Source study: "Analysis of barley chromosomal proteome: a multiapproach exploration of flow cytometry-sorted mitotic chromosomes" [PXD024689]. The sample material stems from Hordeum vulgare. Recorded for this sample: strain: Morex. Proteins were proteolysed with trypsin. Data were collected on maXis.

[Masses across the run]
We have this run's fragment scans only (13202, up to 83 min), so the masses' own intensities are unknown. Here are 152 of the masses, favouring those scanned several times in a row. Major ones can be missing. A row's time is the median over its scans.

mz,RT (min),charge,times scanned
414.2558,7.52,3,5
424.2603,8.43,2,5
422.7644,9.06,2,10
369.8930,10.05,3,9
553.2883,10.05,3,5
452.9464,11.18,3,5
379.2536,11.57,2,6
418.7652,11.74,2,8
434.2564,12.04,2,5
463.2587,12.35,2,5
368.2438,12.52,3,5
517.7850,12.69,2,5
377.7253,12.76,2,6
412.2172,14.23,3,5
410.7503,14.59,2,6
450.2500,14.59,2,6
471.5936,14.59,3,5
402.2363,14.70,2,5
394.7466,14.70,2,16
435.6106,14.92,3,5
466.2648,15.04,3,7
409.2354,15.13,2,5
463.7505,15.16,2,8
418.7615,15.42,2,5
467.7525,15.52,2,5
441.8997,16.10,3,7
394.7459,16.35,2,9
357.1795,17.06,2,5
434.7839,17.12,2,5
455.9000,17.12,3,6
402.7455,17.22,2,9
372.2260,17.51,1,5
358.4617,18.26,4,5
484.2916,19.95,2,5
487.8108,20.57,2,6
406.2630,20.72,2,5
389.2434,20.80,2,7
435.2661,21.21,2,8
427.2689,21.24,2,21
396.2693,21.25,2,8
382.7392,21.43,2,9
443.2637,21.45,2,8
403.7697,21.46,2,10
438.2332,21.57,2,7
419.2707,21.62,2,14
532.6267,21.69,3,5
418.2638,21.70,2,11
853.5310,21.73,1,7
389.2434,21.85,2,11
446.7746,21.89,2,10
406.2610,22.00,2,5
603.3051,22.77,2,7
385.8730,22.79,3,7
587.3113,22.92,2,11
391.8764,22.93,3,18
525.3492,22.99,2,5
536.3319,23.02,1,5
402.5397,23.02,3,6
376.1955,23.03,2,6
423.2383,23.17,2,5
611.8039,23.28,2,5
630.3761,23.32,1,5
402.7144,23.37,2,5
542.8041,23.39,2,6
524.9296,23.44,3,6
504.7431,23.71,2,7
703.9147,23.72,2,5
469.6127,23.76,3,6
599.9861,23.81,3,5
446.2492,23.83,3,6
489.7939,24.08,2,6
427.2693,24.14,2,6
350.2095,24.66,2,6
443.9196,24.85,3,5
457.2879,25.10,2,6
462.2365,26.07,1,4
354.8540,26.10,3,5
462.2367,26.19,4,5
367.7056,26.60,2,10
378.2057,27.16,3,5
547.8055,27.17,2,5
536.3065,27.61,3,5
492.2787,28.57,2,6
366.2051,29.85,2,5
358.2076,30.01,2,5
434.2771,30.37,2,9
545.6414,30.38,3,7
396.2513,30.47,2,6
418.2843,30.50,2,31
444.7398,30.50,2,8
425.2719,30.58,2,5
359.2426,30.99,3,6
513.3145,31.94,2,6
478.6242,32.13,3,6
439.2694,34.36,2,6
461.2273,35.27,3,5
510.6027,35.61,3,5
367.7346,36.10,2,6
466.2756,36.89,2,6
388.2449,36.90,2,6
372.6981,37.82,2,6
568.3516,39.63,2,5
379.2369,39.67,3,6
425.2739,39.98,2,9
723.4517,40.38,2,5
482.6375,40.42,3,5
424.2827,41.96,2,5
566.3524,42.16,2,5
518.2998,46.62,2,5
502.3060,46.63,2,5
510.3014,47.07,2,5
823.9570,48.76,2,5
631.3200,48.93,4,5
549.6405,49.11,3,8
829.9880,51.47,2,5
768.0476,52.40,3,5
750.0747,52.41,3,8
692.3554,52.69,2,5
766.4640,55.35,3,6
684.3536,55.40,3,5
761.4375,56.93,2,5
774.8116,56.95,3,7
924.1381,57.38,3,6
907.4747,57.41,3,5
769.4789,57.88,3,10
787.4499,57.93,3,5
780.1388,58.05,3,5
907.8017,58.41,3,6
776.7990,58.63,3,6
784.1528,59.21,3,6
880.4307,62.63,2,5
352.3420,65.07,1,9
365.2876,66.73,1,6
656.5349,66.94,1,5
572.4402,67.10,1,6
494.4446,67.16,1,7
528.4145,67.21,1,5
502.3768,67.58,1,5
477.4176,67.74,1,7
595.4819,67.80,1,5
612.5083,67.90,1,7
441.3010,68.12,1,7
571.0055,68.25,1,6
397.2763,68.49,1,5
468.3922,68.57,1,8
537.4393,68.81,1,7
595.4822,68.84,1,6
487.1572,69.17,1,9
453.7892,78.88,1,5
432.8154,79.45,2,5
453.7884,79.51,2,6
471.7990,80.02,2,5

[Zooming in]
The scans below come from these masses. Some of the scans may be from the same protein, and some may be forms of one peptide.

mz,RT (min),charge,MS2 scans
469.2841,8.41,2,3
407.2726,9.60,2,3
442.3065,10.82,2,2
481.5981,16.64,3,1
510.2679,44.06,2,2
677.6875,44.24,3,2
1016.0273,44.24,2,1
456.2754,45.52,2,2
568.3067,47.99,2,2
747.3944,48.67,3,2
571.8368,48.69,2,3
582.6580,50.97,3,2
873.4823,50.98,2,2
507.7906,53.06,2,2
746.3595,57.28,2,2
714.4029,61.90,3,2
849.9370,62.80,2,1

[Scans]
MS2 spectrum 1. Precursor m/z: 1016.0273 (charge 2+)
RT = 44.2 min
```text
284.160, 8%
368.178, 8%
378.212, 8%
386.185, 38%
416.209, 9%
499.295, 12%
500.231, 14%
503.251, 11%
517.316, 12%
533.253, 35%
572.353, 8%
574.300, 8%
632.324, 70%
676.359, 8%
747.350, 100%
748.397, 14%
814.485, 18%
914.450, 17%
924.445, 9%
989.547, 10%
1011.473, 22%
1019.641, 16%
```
What each peak is:
- 747.350: b6
- 632.324: b5
- 386.185: b3
- 533.253: b4
- 814.485: y8
- 517.316: y5
- 368.178: b3-H2O
Best candidate: FTHFVDPAGASSPSLTGLAR
Certainty: 0.90
Other possibilities: none close

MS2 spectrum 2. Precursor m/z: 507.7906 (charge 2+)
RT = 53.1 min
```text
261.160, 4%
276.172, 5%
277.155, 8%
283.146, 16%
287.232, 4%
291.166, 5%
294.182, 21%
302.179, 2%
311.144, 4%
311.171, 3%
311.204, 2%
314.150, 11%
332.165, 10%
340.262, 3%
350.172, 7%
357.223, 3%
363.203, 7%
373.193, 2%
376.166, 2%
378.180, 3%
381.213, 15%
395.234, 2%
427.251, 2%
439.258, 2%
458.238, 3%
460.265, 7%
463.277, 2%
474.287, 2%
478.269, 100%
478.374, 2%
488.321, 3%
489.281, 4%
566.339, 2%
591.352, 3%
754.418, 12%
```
What each peak is:
- 478.269: y4
- 294.182: y2
- 381.213: y3
- 754.418: y6
- 277.155: y2-NH3
- 363.203: y3-H2O
- 276.172: y2-H2O
- 261.160: b2
- 591.352: y5
Best candidate: LFYIPSFK
Certainty: 0.99
Other possibilities: none close

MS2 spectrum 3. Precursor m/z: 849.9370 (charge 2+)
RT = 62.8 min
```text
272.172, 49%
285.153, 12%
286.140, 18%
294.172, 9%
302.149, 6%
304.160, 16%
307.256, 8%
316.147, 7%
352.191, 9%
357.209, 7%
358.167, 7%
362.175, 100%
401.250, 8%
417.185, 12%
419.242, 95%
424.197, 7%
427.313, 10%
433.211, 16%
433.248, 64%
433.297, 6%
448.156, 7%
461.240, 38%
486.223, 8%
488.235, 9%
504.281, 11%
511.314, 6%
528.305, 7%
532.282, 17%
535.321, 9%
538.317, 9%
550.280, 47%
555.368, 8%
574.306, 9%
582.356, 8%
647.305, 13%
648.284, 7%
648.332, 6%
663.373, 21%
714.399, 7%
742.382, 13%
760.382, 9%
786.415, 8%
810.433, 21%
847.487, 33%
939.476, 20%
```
What each peak is:
- 362.175: b3
- 419.242: y3
- 433.248: a4
- 272.172: y2
- 550.280: y4
- 461.240: b4
- 663.373: y5
- 810.433: y6
- 939.476: y7
- 286.140: internal DVA
- 532.282: b5
- 647.305: b6
- 742.382: b7-H2O
- 504.281: a5
- 760.382: b7
Best candidate: FVDVADLEFLMFPR
Certainty: 0.99
Other possibilities: none close

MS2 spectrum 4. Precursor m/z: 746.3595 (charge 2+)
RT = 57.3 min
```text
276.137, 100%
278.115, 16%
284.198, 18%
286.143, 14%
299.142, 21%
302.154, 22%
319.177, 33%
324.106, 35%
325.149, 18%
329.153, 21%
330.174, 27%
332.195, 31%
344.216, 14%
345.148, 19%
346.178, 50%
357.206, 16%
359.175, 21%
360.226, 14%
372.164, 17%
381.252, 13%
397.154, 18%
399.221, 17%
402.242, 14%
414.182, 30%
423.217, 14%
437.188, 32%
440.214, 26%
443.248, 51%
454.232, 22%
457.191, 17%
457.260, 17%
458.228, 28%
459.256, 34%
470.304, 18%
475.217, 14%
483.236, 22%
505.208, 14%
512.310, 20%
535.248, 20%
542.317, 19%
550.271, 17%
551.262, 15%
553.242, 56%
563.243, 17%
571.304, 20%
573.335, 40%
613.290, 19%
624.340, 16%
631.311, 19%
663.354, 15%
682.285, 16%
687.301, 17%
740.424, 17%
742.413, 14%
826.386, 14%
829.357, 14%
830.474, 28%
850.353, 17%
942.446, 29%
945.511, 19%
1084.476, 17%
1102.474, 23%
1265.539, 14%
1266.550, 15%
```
What each peak is:
- 553.242: y4
- 942.446: y7
- 1102.474: y8
- 329.153: y2
- 550.271: b4
- 1084.476: y8-H2O
- 682.285: y5
- 663.354: b5
- 1266.550: y9+i
- 1265.539: y9
- 829.357: y6
Best candidate: IIYC[+57.0215]LFEHSFY
Certainty: 0.99
Other possibilities: none close

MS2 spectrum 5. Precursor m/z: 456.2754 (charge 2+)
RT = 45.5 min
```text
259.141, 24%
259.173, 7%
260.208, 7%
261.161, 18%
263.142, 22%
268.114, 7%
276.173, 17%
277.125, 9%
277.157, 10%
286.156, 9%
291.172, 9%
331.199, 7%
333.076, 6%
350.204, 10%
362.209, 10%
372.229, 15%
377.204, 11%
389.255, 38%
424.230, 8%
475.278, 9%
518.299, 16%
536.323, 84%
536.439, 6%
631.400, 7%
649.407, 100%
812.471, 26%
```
What each peak is:
- 649.407: y5
- 536.323: y4
- 389.255: y3
- 812.471: y6
- 259.141: y2-NH3
- 263.142: b2
- 261.161: internal LF
- 276.173: y2
- 372.229: y3-NH3
- 277.157: internal YL
- 362.209: internal FLT
- 631.400: y5-H2O
Best candidate: VYLFLTR
Certainty: 0.99
Other possibilities: none close

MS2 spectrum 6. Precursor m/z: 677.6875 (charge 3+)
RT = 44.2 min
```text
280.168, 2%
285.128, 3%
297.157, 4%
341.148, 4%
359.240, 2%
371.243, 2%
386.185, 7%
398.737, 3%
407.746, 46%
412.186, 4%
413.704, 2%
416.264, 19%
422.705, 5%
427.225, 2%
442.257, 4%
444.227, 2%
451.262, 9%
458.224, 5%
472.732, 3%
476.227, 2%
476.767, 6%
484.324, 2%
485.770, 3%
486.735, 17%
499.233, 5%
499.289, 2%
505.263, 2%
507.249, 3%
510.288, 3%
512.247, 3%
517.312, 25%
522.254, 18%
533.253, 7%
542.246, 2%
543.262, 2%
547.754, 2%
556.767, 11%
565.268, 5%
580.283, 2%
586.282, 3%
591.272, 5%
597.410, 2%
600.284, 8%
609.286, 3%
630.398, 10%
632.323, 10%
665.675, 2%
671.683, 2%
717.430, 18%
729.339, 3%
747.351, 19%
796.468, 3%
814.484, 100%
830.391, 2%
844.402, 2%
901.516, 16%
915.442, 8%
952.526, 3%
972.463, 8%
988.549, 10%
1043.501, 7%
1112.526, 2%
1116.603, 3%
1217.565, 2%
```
The same neutral mass as scan 1, at another charge and at about the same time. Recurring here: scan 1's b3, b4, b5, b6, y5 and y8.
What each peak is:
- 814.484: y8
- 407.746: y8²⁺
- 517.312: y5
- 416.264: y4
- 747.351: b6
- 717.430: y7
- 522.254: b10²⁺
- 486.735: b9²⁺
- 901.516: y9
- 556.767: b11-H2O²⁺
- 632.323: b5
- 630.398: y6
- 988.549: y10
- 451.262: y9²⁺
- 915.442: b8
- 600.284: b12-H2O²⁺
- 972.463: b9
- 533.253: b4
- 386.185: b3
- 1043.501: b10
- 422.705: b7²⁺
- 499.233: internal HFVD
- 458.224: b8²⁺
- 442.257: y9-H2O²⁺
- 341.148: internal DPAG
- 297.157: internal PAGA
- 729.339: b6-H2O
- 398.737: y8-H2O²⁺
- 609.286: b12²⁺
- 796.468: y8-H2O
- 485.770: y10-H2O²⁺
- 1116.603: y12
- 359.240: y3
- 413.704: b7-H2O²⁺
- 1217.565: b12
- 1112.526: b11-H2O
- 844.402: b7
- 671.683: precursor-H2O³⁺
Best candidate: FTHFVDPAGASSPSLTGLAR
Certainty: 0.99
Other possibilities: none close

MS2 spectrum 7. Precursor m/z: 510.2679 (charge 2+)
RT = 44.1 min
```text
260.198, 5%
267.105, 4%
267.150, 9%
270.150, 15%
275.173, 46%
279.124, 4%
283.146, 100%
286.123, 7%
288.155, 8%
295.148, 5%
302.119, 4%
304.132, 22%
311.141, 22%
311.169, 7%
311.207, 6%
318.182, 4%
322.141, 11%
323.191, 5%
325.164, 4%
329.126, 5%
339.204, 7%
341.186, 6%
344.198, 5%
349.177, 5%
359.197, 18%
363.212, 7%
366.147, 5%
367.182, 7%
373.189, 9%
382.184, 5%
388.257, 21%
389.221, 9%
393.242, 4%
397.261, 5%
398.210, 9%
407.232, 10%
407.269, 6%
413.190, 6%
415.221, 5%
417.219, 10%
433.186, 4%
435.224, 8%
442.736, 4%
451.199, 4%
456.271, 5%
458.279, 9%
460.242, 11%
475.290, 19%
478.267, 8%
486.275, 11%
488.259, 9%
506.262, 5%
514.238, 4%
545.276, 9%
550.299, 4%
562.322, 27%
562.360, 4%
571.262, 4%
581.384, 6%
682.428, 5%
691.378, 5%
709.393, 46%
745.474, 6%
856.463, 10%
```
What each peak is:
- 283.146: a2
- 275.173: y3
- 709.393: y7
- 562.322: y6
- 304.132: internal FSS-H2O
- 311.141: b2
- 388.257: y4
- 475.290: y5
- 359.197: internal SSLA
- 322.141: internal FSS
- 856.463: y8
- 267.150: internal FF-CO
- 435.224: internal FSSL
- 288.155: internal SSL
- 691.378: y7-H2O
- 295.148: internal FF
Best candidate: YFFSSLAGK
Certainty: 0.99
Other possibilities: none close

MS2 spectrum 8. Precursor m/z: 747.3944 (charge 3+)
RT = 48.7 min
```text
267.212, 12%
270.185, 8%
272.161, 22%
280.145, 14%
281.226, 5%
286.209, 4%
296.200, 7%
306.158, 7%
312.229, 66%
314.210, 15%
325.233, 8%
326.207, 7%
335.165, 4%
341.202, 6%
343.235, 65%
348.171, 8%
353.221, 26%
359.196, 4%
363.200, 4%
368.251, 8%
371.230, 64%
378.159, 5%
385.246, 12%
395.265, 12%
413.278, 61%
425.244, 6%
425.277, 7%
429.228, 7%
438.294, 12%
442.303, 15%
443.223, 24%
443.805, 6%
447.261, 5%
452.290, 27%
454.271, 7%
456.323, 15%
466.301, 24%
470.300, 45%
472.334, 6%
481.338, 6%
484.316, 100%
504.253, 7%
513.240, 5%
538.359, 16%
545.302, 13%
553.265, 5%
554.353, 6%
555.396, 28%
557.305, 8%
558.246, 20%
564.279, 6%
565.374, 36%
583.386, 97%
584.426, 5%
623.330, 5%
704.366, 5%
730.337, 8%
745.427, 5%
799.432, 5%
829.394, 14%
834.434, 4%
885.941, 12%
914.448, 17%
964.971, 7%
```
What each peak is:
- 583.386: b6
- 312.229: b3
- 371.230: internal LVTG
- 413.278: b4
- 470.300: b5
- 565.374: b6-H2O
- 452.290: b5-H2O
- 443.223: y3
- 272.161: internal TGL
- 558.246: y4
- 914.448: y7
- 442.303: a5
- 314.210: internal LVT
- 829.394: y14²⁺
- 395.265: b4-H2O
- 885.941: y15²⁺
- 964.971: y17²⁺
- 306.158: y2
- 296.200: internal LVT-H2O
- 513.240: y8-NH3²⁺
- 799.432: y6
- 335.165: y5-NH3²⁺
Best candidate: VLVTGLPSSASWQDLKDHMR
Certainty: 0.90
Other possibilities: none close

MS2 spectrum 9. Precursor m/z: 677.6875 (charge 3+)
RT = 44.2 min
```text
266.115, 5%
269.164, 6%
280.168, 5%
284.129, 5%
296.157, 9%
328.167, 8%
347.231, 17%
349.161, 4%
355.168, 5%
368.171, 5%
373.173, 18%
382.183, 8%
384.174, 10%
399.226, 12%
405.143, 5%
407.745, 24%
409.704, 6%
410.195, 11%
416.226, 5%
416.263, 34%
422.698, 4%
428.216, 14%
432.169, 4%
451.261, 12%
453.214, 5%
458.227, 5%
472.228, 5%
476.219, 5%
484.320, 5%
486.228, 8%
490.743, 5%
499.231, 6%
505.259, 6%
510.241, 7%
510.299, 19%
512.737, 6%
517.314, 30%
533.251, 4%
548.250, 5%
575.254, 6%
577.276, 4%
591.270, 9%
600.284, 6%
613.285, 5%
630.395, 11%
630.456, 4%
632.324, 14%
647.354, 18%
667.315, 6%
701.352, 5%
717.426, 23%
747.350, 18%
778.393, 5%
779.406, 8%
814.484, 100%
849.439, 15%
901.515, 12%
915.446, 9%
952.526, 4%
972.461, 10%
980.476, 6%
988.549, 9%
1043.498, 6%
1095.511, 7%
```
The same precursor as scan 6 and at about the same time. Recurring here: that scan's y5, y6, y7, y8, y8²⁺, y9, y9²⁺ and y10.
What each peak is:
- 814.484: y8
- 416.263: y4
- 517.314: y5
- 407.745: y8²⁺
- 717.426: y7
- 747.350: b6
- 632.324: b5
- 451.261: y9²⁺
- 399.226: y8-NH3²⁺
- 901.515: y9
- 630.395: y6
- 972.461: b9
- 915.446: b8
- 988.549: y10
- 505.259: a4
- 499.231: internal HFVD
- 1043.498: b10
- 600.284: b12-H2O²⁺
- 368.171: b3-H2O
- 458.227: b8²⁺
- 533.251: b4
Best candidate: FTHFVDPAGASSPSLTGLAR
Certainty: 0.99
Other possibilities: none close
Apparently also in the isolation window: GLSDMAMHYLSK (2+), giving y3 347.231, b4 373.173, b6 575.254, y5 647.354, y6 778.393, y7 849.439, y8 980.476

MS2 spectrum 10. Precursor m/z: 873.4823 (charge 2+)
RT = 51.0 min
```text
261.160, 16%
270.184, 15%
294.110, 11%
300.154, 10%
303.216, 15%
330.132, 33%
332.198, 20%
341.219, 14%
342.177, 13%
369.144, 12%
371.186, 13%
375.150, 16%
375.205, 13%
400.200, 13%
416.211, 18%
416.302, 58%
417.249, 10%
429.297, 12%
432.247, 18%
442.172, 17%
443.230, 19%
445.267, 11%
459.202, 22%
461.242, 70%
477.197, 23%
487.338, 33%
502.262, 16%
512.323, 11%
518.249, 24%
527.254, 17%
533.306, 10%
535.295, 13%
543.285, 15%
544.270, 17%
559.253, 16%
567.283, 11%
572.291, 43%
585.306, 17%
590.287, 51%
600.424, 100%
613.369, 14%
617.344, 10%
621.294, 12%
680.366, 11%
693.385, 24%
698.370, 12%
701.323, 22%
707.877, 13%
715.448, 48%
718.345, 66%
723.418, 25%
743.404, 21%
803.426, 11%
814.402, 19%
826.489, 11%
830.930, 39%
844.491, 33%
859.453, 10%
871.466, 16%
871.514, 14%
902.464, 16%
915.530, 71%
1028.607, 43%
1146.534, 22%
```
What each peak is:
- 600.424: y5
- 915.530: y8
- 461.242: b4
- 718.345: b6
- 416.302: y3
- 590.287: b5
- 715.448: y6
- 1028.607: y9
- 330.132: internal AEE
- 844.491: y7
- 487.338: y4
- 477.197: internal FAEE
- 701.323: b6-NH3
- 1146.534: b10
- 743.404: y13²⁺
- 332.198: b3
- 814.402: b7-NH3
- 443.230: b4-H2O
- 902.464: b8
- 261.160: b2
- 303.216: y2
- 707.877: y12²⁺
- 826.489: y7-H2O
Best candidate: LFAEEQLAEDLALKR
Certainty: 0.99
Other possibilities: none close

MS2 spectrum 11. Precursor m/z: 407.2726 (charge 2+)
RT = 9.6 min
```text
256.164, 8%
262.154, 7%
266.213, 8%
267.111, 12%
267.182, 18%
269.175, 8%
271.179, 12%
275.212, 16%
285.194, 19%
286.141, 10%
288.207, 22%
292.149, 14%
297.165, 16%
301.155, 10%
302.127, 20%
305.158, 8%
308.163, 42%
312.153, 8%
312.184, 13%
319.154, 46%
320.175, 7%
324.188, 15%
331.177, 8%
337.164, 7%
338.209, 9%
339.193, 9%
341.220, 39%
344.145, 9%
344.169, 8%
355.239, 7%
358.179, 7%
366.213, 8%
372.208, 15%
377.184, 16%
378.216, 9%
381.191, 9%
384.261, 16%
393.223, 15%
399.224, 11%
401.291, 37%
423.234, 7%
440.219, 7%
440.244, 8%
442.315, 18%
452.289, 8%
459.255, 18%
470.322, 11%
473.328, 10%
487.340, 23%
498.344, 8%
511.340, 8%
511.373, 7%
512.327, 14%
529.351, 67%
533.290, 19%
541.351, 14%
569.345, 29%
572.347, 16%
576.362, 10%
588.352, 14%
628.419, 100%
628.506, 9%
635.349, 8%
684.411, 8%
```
What each peak is:
- 628.419: y5
- 529.351: y4
- 341.220: internal VQL
- 401.291: y3
- 288.207: y2
- 285.194: b3
- 267.182: b3-H2O
- 384.261: y3-NH3
- 512.327: y4-NH3
- 271.179: y2-NH3
- 511.340: y4-H2O
- 355.239: internal QLI
Best candidate: GKVQLIR
Certainty: 0.90
Other possibilities: none close

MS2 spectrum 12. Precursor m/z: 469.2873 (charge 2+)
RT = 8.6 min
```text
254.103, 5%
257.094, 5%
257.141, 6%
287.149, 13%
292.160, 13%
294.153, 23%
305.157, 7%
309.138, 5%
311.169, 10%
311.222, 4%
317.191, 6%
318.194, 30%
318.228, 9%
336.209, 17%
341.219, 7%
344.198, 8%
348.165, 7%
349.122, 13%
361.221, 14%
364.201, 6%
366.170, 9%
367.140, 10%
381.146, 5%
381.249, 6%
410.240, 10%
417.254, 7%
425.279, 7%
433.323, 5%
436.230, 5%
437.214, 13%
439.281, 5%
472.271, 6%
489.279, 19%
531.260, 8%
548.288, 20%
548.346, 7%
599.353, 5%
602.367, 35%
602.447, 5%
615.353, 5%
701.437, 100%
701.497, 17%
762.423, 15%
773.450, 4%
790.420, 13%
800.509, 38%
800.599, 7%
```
What each peak is:
- 701.437: y6
- 800.509: y7
- 602.367: y5
- 318.194: b3-H2O
- 489.279: y4
- 336.209: b3
- 361.221: y3
- 344.198: y3-NH3
- 341.219: internal VLQ
Best candidate: HVVLQSVR
Certainty: 0.99
Other possibilities: none close

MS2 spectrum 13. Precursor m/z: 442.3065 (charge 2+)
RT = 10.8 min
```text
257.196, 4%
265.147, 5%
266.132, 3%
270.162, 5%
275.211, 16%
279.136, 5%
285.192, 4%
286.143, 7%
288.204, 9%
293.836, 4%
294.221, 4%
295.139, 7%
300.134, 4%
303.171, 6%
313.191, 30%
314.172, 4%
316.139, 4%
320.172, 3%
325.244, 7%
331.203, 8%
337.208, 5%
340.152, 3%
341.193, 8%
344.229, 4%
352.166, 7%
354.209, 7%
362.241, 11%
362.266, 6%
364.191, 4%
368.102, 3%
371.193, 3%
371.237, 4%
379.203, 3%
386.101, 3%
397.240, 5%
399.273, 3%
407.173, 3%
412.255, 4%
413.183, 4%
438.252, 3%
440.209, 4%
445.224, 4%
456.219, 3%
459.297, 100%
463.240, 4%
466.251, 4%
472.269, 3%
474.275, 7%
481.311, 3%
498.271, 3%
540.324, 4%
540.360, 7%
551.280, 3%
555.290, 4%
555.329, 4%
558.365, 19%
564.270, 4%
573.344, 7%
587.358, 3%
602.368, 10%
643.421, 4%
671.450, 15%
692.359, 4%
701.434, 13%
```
What each peak is:
- 459.297: y4
- 313.191: internal PSK
- 558.365: y5
- 275.211: y2
- 671.450: y6
- 362.241: y3
- 540.360: y5-H2O
- 412.255: internal VPSK
- 344.229: y3-H2O
Best candidate: LVIVPSKK
Certainty: 0.99
Other possibilities: none close

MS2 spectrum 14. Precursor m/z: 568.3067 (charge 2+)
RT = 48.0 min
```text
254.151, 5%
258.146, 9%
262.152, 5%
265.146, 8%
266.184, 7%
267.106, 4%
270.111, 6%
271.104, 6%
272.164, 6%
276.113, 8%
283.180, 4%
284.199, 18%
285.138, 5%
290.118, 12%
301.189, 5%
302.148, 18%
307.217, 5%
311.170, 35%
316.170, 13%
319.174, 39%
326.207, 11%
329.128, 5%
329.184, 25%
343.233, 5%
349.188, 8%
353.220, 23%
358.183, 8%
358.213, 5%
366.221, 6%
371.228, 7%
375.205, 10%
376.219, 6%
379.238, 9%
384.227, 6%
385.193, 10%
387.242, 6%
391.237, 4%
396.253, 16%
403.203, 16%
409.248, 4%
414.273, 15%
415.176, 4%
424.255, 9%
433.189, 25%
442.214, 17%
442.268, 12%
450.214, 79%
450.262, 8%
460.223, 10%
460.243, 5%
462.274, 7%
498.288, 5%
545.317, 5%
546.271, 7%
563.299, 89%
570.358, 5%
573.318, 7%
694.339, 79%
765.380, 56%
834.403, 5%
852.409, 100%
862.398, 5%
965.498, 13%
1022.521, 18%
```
What each peak is:
- 852.409: y8
- 563.299: y5
- 694.339: y6
- 450.214: y4
- 765.380: y7
- 319.174: y3
- 433.189: y4-NH3
- 329.184: internal GLSA
- 353.220: b4-H2O
- 302.148: y3-NH3
- 284.199: b3
- 1022.521: y10
- 403.203: internal LSAM
- 414.273: a5
- 316.170: internal AMI
- 965.498: y9
- 290.118: internal SAM
- 442.268: b5
- 424.255: b5-H2O
- 258.146: internal GLS
- 266.184: b3-H2O
- 371.228: b4
- 546.271: y5-NH3
- 272.164: internal LSA
- 343.233: a4
- 254.151: internal LSA-H2O
- 262.152: y2
- 834.403: y8-H2O
Best candidate: LGLSAMIMGSR
Certainty: 0.99
Other possibilities: none close

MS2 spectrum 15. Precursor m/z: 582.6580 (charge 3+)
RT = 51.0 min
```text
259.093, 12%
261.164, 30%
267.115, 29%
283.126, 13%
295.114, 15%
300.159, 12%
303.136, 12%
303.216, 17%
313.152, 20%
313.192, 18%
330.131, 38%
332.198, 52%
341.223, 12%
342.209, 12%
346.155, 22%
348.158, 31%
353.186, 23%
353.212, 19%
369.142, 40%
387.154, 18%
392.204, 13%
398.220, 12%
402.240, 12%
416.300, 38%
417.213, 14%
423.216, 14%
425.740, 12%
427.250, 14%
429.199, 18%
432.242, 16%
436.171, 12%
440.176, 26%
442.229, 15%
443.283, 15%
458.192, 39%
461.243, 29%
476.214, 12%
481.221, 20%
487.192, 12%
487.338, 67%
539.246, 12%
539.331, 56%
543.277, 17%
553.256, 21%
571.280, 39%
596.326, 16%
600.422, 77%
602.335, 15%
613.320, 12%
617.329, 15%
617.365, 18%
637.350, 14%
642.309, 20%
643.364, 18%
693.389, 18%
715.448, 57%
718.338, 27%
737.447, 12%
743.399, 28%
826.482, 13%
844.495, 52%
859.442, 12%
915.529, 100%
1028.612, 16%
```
Same neutral mass as scan 10, in a different charge state and at about the same time. Recurring here: scan 10's y3, y4, y5, y6, y7, y8, y9 and y13²⁺.
What each peak is:
- 915.529: y8
- 600.422: y5
- 487.338: y4
- 715.448: y6
- 844.495: y7
- 332.198: b3
- 369.142: internal EEQ-H2O
- 458.192: internal AEEQ
- 416.300: y3
- 330.131: internal AEE
- 348.158: internal FAE
- 261.164: b2
- 461.243: b4
- 743.399: y13²⁺
- 718.338: b6
- 387.154: internal EEQ
- 643.364: y11²⁺
- 429.199: internal LAED
- 303.216: y2
- 1028.612: y9
- 442.229: internal EQLA
- 826.482: y7-H2O
- 259.093: internal EE
- 300.159: internal DLA
Best candidate: LFAEEQLAEDLALKR
Certainty: 0.99
Other possibilities: none close

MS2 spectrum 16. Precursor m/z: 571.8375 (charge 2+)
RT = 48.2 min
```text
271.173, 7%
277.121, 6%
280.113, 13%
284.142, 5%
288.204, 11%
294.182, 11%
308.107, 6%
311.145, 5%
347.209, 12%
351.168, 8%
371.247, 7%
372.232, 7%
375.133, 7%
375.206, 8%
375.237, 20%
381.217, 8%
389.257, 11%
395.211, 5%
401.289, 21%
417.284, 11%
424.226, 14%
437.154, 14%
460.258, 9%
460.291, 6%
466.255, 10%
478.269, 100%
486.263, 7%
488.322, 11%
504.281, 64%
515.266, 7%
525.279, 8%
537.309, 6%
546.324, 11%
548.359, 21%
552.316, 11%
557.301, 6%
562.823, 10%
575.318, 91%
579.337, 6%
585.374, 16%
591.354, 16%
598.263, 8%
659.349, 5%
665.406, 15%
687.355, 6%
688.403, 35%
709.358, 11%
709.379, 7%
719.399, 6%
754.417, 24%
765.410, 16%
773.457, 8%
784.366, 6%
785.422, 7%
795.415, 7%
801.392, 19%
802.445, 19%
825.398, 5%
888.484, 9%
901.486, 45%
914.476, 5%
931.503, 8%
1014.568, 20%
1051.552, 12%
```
Compared with scan 2, the neutral mass is about 128.09 Da heavier. Shared peaks include scan 2's y2, y3, y4, y5 and y6. Moved by the same mass: scan 2's b2 to 389.257 (b3 here).
What each peak is:
- 478.269: y4
- 901.486: y7
- 754.417: y6
- 1014.568: y8
- 591.354: y5
- 665.406: b5
- 424.226: internal LFY
- 294.182: y2
- 552.316: b4
- 389.257: b3
- 460.258: y4-H2O
- 381.217: y3
- 371.247: b3-H2O
- 372.232: b3-NH3
- 537.309: internal LFYI
Best candidate: KLFYIPSFK
Certainty: 0.99
Other possibilities: none close

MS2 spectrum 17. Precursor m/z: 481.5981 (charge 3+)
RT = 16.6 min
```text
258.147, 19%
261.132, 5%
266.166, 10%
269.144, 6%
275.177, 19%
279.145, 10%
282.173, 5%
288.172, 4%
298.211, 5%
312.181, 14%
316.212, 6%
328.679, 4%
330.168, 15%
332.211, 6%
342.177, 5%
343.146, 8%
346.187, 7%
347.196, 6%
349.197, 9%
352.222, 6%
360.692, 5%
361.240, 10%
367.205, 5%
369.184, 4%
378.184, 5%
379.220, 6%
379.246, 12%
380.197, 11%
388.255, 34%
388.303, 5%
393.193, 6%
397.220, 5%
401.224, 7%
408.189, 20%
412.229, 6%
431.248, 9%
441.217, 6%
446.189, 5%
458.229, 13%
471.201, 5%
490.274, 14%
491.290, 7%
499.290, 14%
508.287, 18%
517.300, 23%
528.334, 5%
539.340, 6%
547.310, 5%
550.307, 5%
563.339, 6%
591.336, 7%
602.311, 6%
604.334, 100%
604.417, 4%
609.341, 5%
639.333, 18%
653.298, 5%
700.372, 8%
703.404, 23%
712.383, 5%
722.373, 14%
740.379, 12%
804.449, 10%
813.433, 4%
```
What each peak is:
- 604.334: y5
- 388.255: y3
- 517.300: y4
- 703.404: y6
- 258.147: y2-NH3
- 639.333: b5
- 508.287: b4
- 330.168: internal SEL
- 499.290: y4-H2O
- 722.373: b6-H2O
- 490.274: b4-H2O
- 458.229: internal SELQ
- 740.379: b6
- 379.246: b3
- 380.197: internal HIE
- 266.166: b2
- 361.240: b3-H2O
- 804.449: y7
- 712.383: a6
Best candidate: KHIEMTVSELQK
Certainty: 0.99
Other possibilities: none close

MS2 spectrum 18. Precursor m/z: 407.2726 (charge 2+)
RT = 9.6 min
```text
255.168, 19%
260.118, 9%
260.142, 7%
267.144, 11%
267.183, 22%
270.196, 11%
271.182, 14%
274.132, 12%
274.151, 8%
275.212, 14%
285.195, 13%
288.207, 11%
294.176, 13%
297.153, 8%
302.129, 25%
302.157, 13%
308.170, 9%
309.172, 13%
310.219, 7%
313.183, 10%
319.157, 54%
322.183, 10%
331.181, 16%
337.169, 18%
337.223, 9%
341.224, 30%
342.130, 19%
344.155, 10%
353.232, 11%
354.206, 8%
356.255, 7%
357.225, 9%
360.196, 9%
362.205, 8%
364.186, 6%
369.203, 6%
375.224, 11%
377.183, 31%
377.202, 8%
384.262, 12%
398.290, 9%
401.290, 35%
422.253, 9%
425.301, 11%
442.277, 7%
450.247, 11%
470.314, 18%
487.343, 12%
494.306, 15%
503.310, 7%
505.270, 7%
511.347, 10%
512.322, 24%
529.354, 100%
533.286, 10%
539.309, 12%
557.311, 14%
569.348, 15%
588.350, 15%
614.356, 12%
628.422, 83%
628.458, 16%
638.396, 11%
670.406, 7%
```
Same precursor as scan 11 and at about the same time. Recurring here: that scan's b3, y2, y3, y4 and y5.
What each peak is:
- 529.354: y4
- 628.422: y5
- 401.290: y3
- 341.224: internal VQL
- 512.322: y4-NH3
- 267.183: b3-H2O
- 271.182: y2-NH3
- 285.195: b3
- 384.262: y3-NH3
- 270.196: y2-H2O
- 288.207: y2
Best candidate: GKVQLIR
Certainty: 0.95
Other possibilities: none close

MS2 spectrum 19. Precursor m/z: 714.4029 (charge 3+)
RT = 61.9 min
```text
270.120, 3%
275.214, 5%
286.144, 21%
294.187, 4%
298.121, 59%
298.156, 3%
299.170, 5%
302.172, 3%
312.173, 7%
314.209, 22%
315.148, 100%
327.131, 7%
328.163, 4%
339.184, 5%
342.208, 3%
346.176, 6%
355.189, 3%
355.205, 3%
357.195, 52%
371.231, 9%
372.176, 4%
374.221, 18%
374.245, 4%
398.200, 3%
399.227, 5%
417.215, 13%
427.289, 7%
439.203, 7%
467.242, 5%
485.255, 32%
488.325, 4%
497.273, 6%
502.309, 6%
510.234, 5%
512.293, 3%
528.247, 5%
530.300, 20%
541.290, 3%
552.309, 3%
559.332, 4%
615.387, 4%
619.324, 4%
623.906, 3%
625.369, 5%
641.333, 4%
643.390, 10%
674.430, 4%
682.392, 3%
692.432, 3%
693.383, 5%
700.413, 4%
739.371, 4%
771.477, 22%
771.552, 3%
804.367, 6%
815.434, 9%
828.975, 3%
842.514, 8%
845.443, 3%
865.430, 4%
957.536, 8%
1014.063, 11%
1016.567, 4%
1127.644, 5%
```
What each peak is:
- 357.195: b3
- 485.255: b4
- 771.477: y7
- 286.144: internal LGD
- 530.300: internal PFTAL
- 417.215: internal PFTA
- 643.390: internal PFTALL
- 842.514: y8
- 957.536: y9
- 497.273: internal PSVNV
- 346.176: internal PFT
- 275.214: y2
- 339.184: b3-H2O
- 625.369: internal PSVNVK
- 1127.644: b10
- 399.227: internal LLGD
- 467.242: b4-H2O
- 488.325: y4
- 674.430: y6
- 828.975: y16²⁺
Best candidate: GLWQPFTALLGDAPSVNVKK
Certainty: 0.90
Other possibilities: none close

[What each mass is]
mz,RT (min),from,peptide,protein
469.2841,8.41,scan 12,HVVLQSVR,Predicted protein (F2CRK6)
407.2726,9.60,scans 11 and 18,GKVQLIR,"ATP synthase subunit gamma, mitochondrial (F2CWQ6)"
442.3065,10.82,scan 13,LVIVPSKK,glycine--tRNA ligase (A0A8I6YNF3)
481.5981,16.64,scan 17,KHIEMTVSELQK,"ATP synthase subunit gamma, mitochondrial (F2CWQ6)"
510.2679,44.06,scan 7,YFFSSLAGK,Predicted protein (F2DHC4)
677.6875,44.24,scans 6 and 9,FTHFVDPAGASSPSLTGLAR,Predicted protein (F2CRK6)
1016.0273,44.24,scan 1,FTHFVDPAGASSPSLTGLAR,Predicted protein (F2CRK6)
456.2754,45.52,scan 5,VYLFLTR,glycine--tRNA ligase (A0A8I6YNF3)
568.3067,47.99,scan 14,LGLSAMIMGSR,Predicted protein (F2DHC4)
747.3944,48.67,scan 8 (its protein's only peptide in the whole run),VLVTGLPSSASWQDLKDHMR,Predicted protein (F2CS95) (rests on one peptide)
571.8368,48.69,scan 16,KLFYIPSFK,glycine--tRNA ligase (A0A8I6YNF3)
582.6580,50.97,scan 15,LFAEEQLAEDLALKR,Predicted protein (F2CRK6)
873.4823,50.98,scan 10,LFAEEQLAEDLALKR,Predicted protein (F2CRK6)
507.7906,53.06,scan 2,LFYIPSFK,glycine--tRNA ligase (A0A8I6YNF3)
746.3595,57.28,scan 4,IIYC[+57.0215]LFEHSFY,glycine--tRNA ligase (A0A8I6YNF3)
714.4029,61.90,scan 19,GLWQPFTALLGDAPSVNVKK,"ATP synthase subunit gamma, mitochondrial (F2CWQ6)"
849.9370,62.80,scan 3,FVDVADLEFLMFPR,glycine--tRNA ligase (A0A8I6YNF3)

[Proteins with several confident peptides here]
- Scans 1, 6, 9, 10, 12 and 15: 3 peptides of Predicted protein (LOC123428186, F2CRK6). These scans cover residues 83-90, 111-130 and 226-240 of its 263 residues.
- Scans 2, 3, 4, 5, 13 and 16: 6 peptides of glycine--tRNA ligase (LOC123413574, A0A8I6YNF3). These scans cover residues 137-145, 372-385, 420-426, 502-509 and 593-603 of its 740 residues.
- Scans 7 and 14: 2 peptides of Predicted protein (F2DHC4). These scans cover residues 40-48 and 183-193 of its 265 residues.
- Scans 11, 17, 18 and 19: 3 peptides of ATP synthase subunit gamma, mitochondrial (LOC123428245, F2CWQ6). These scans cover residues 88-107, 154-160 and 164-175 of its 326 residues.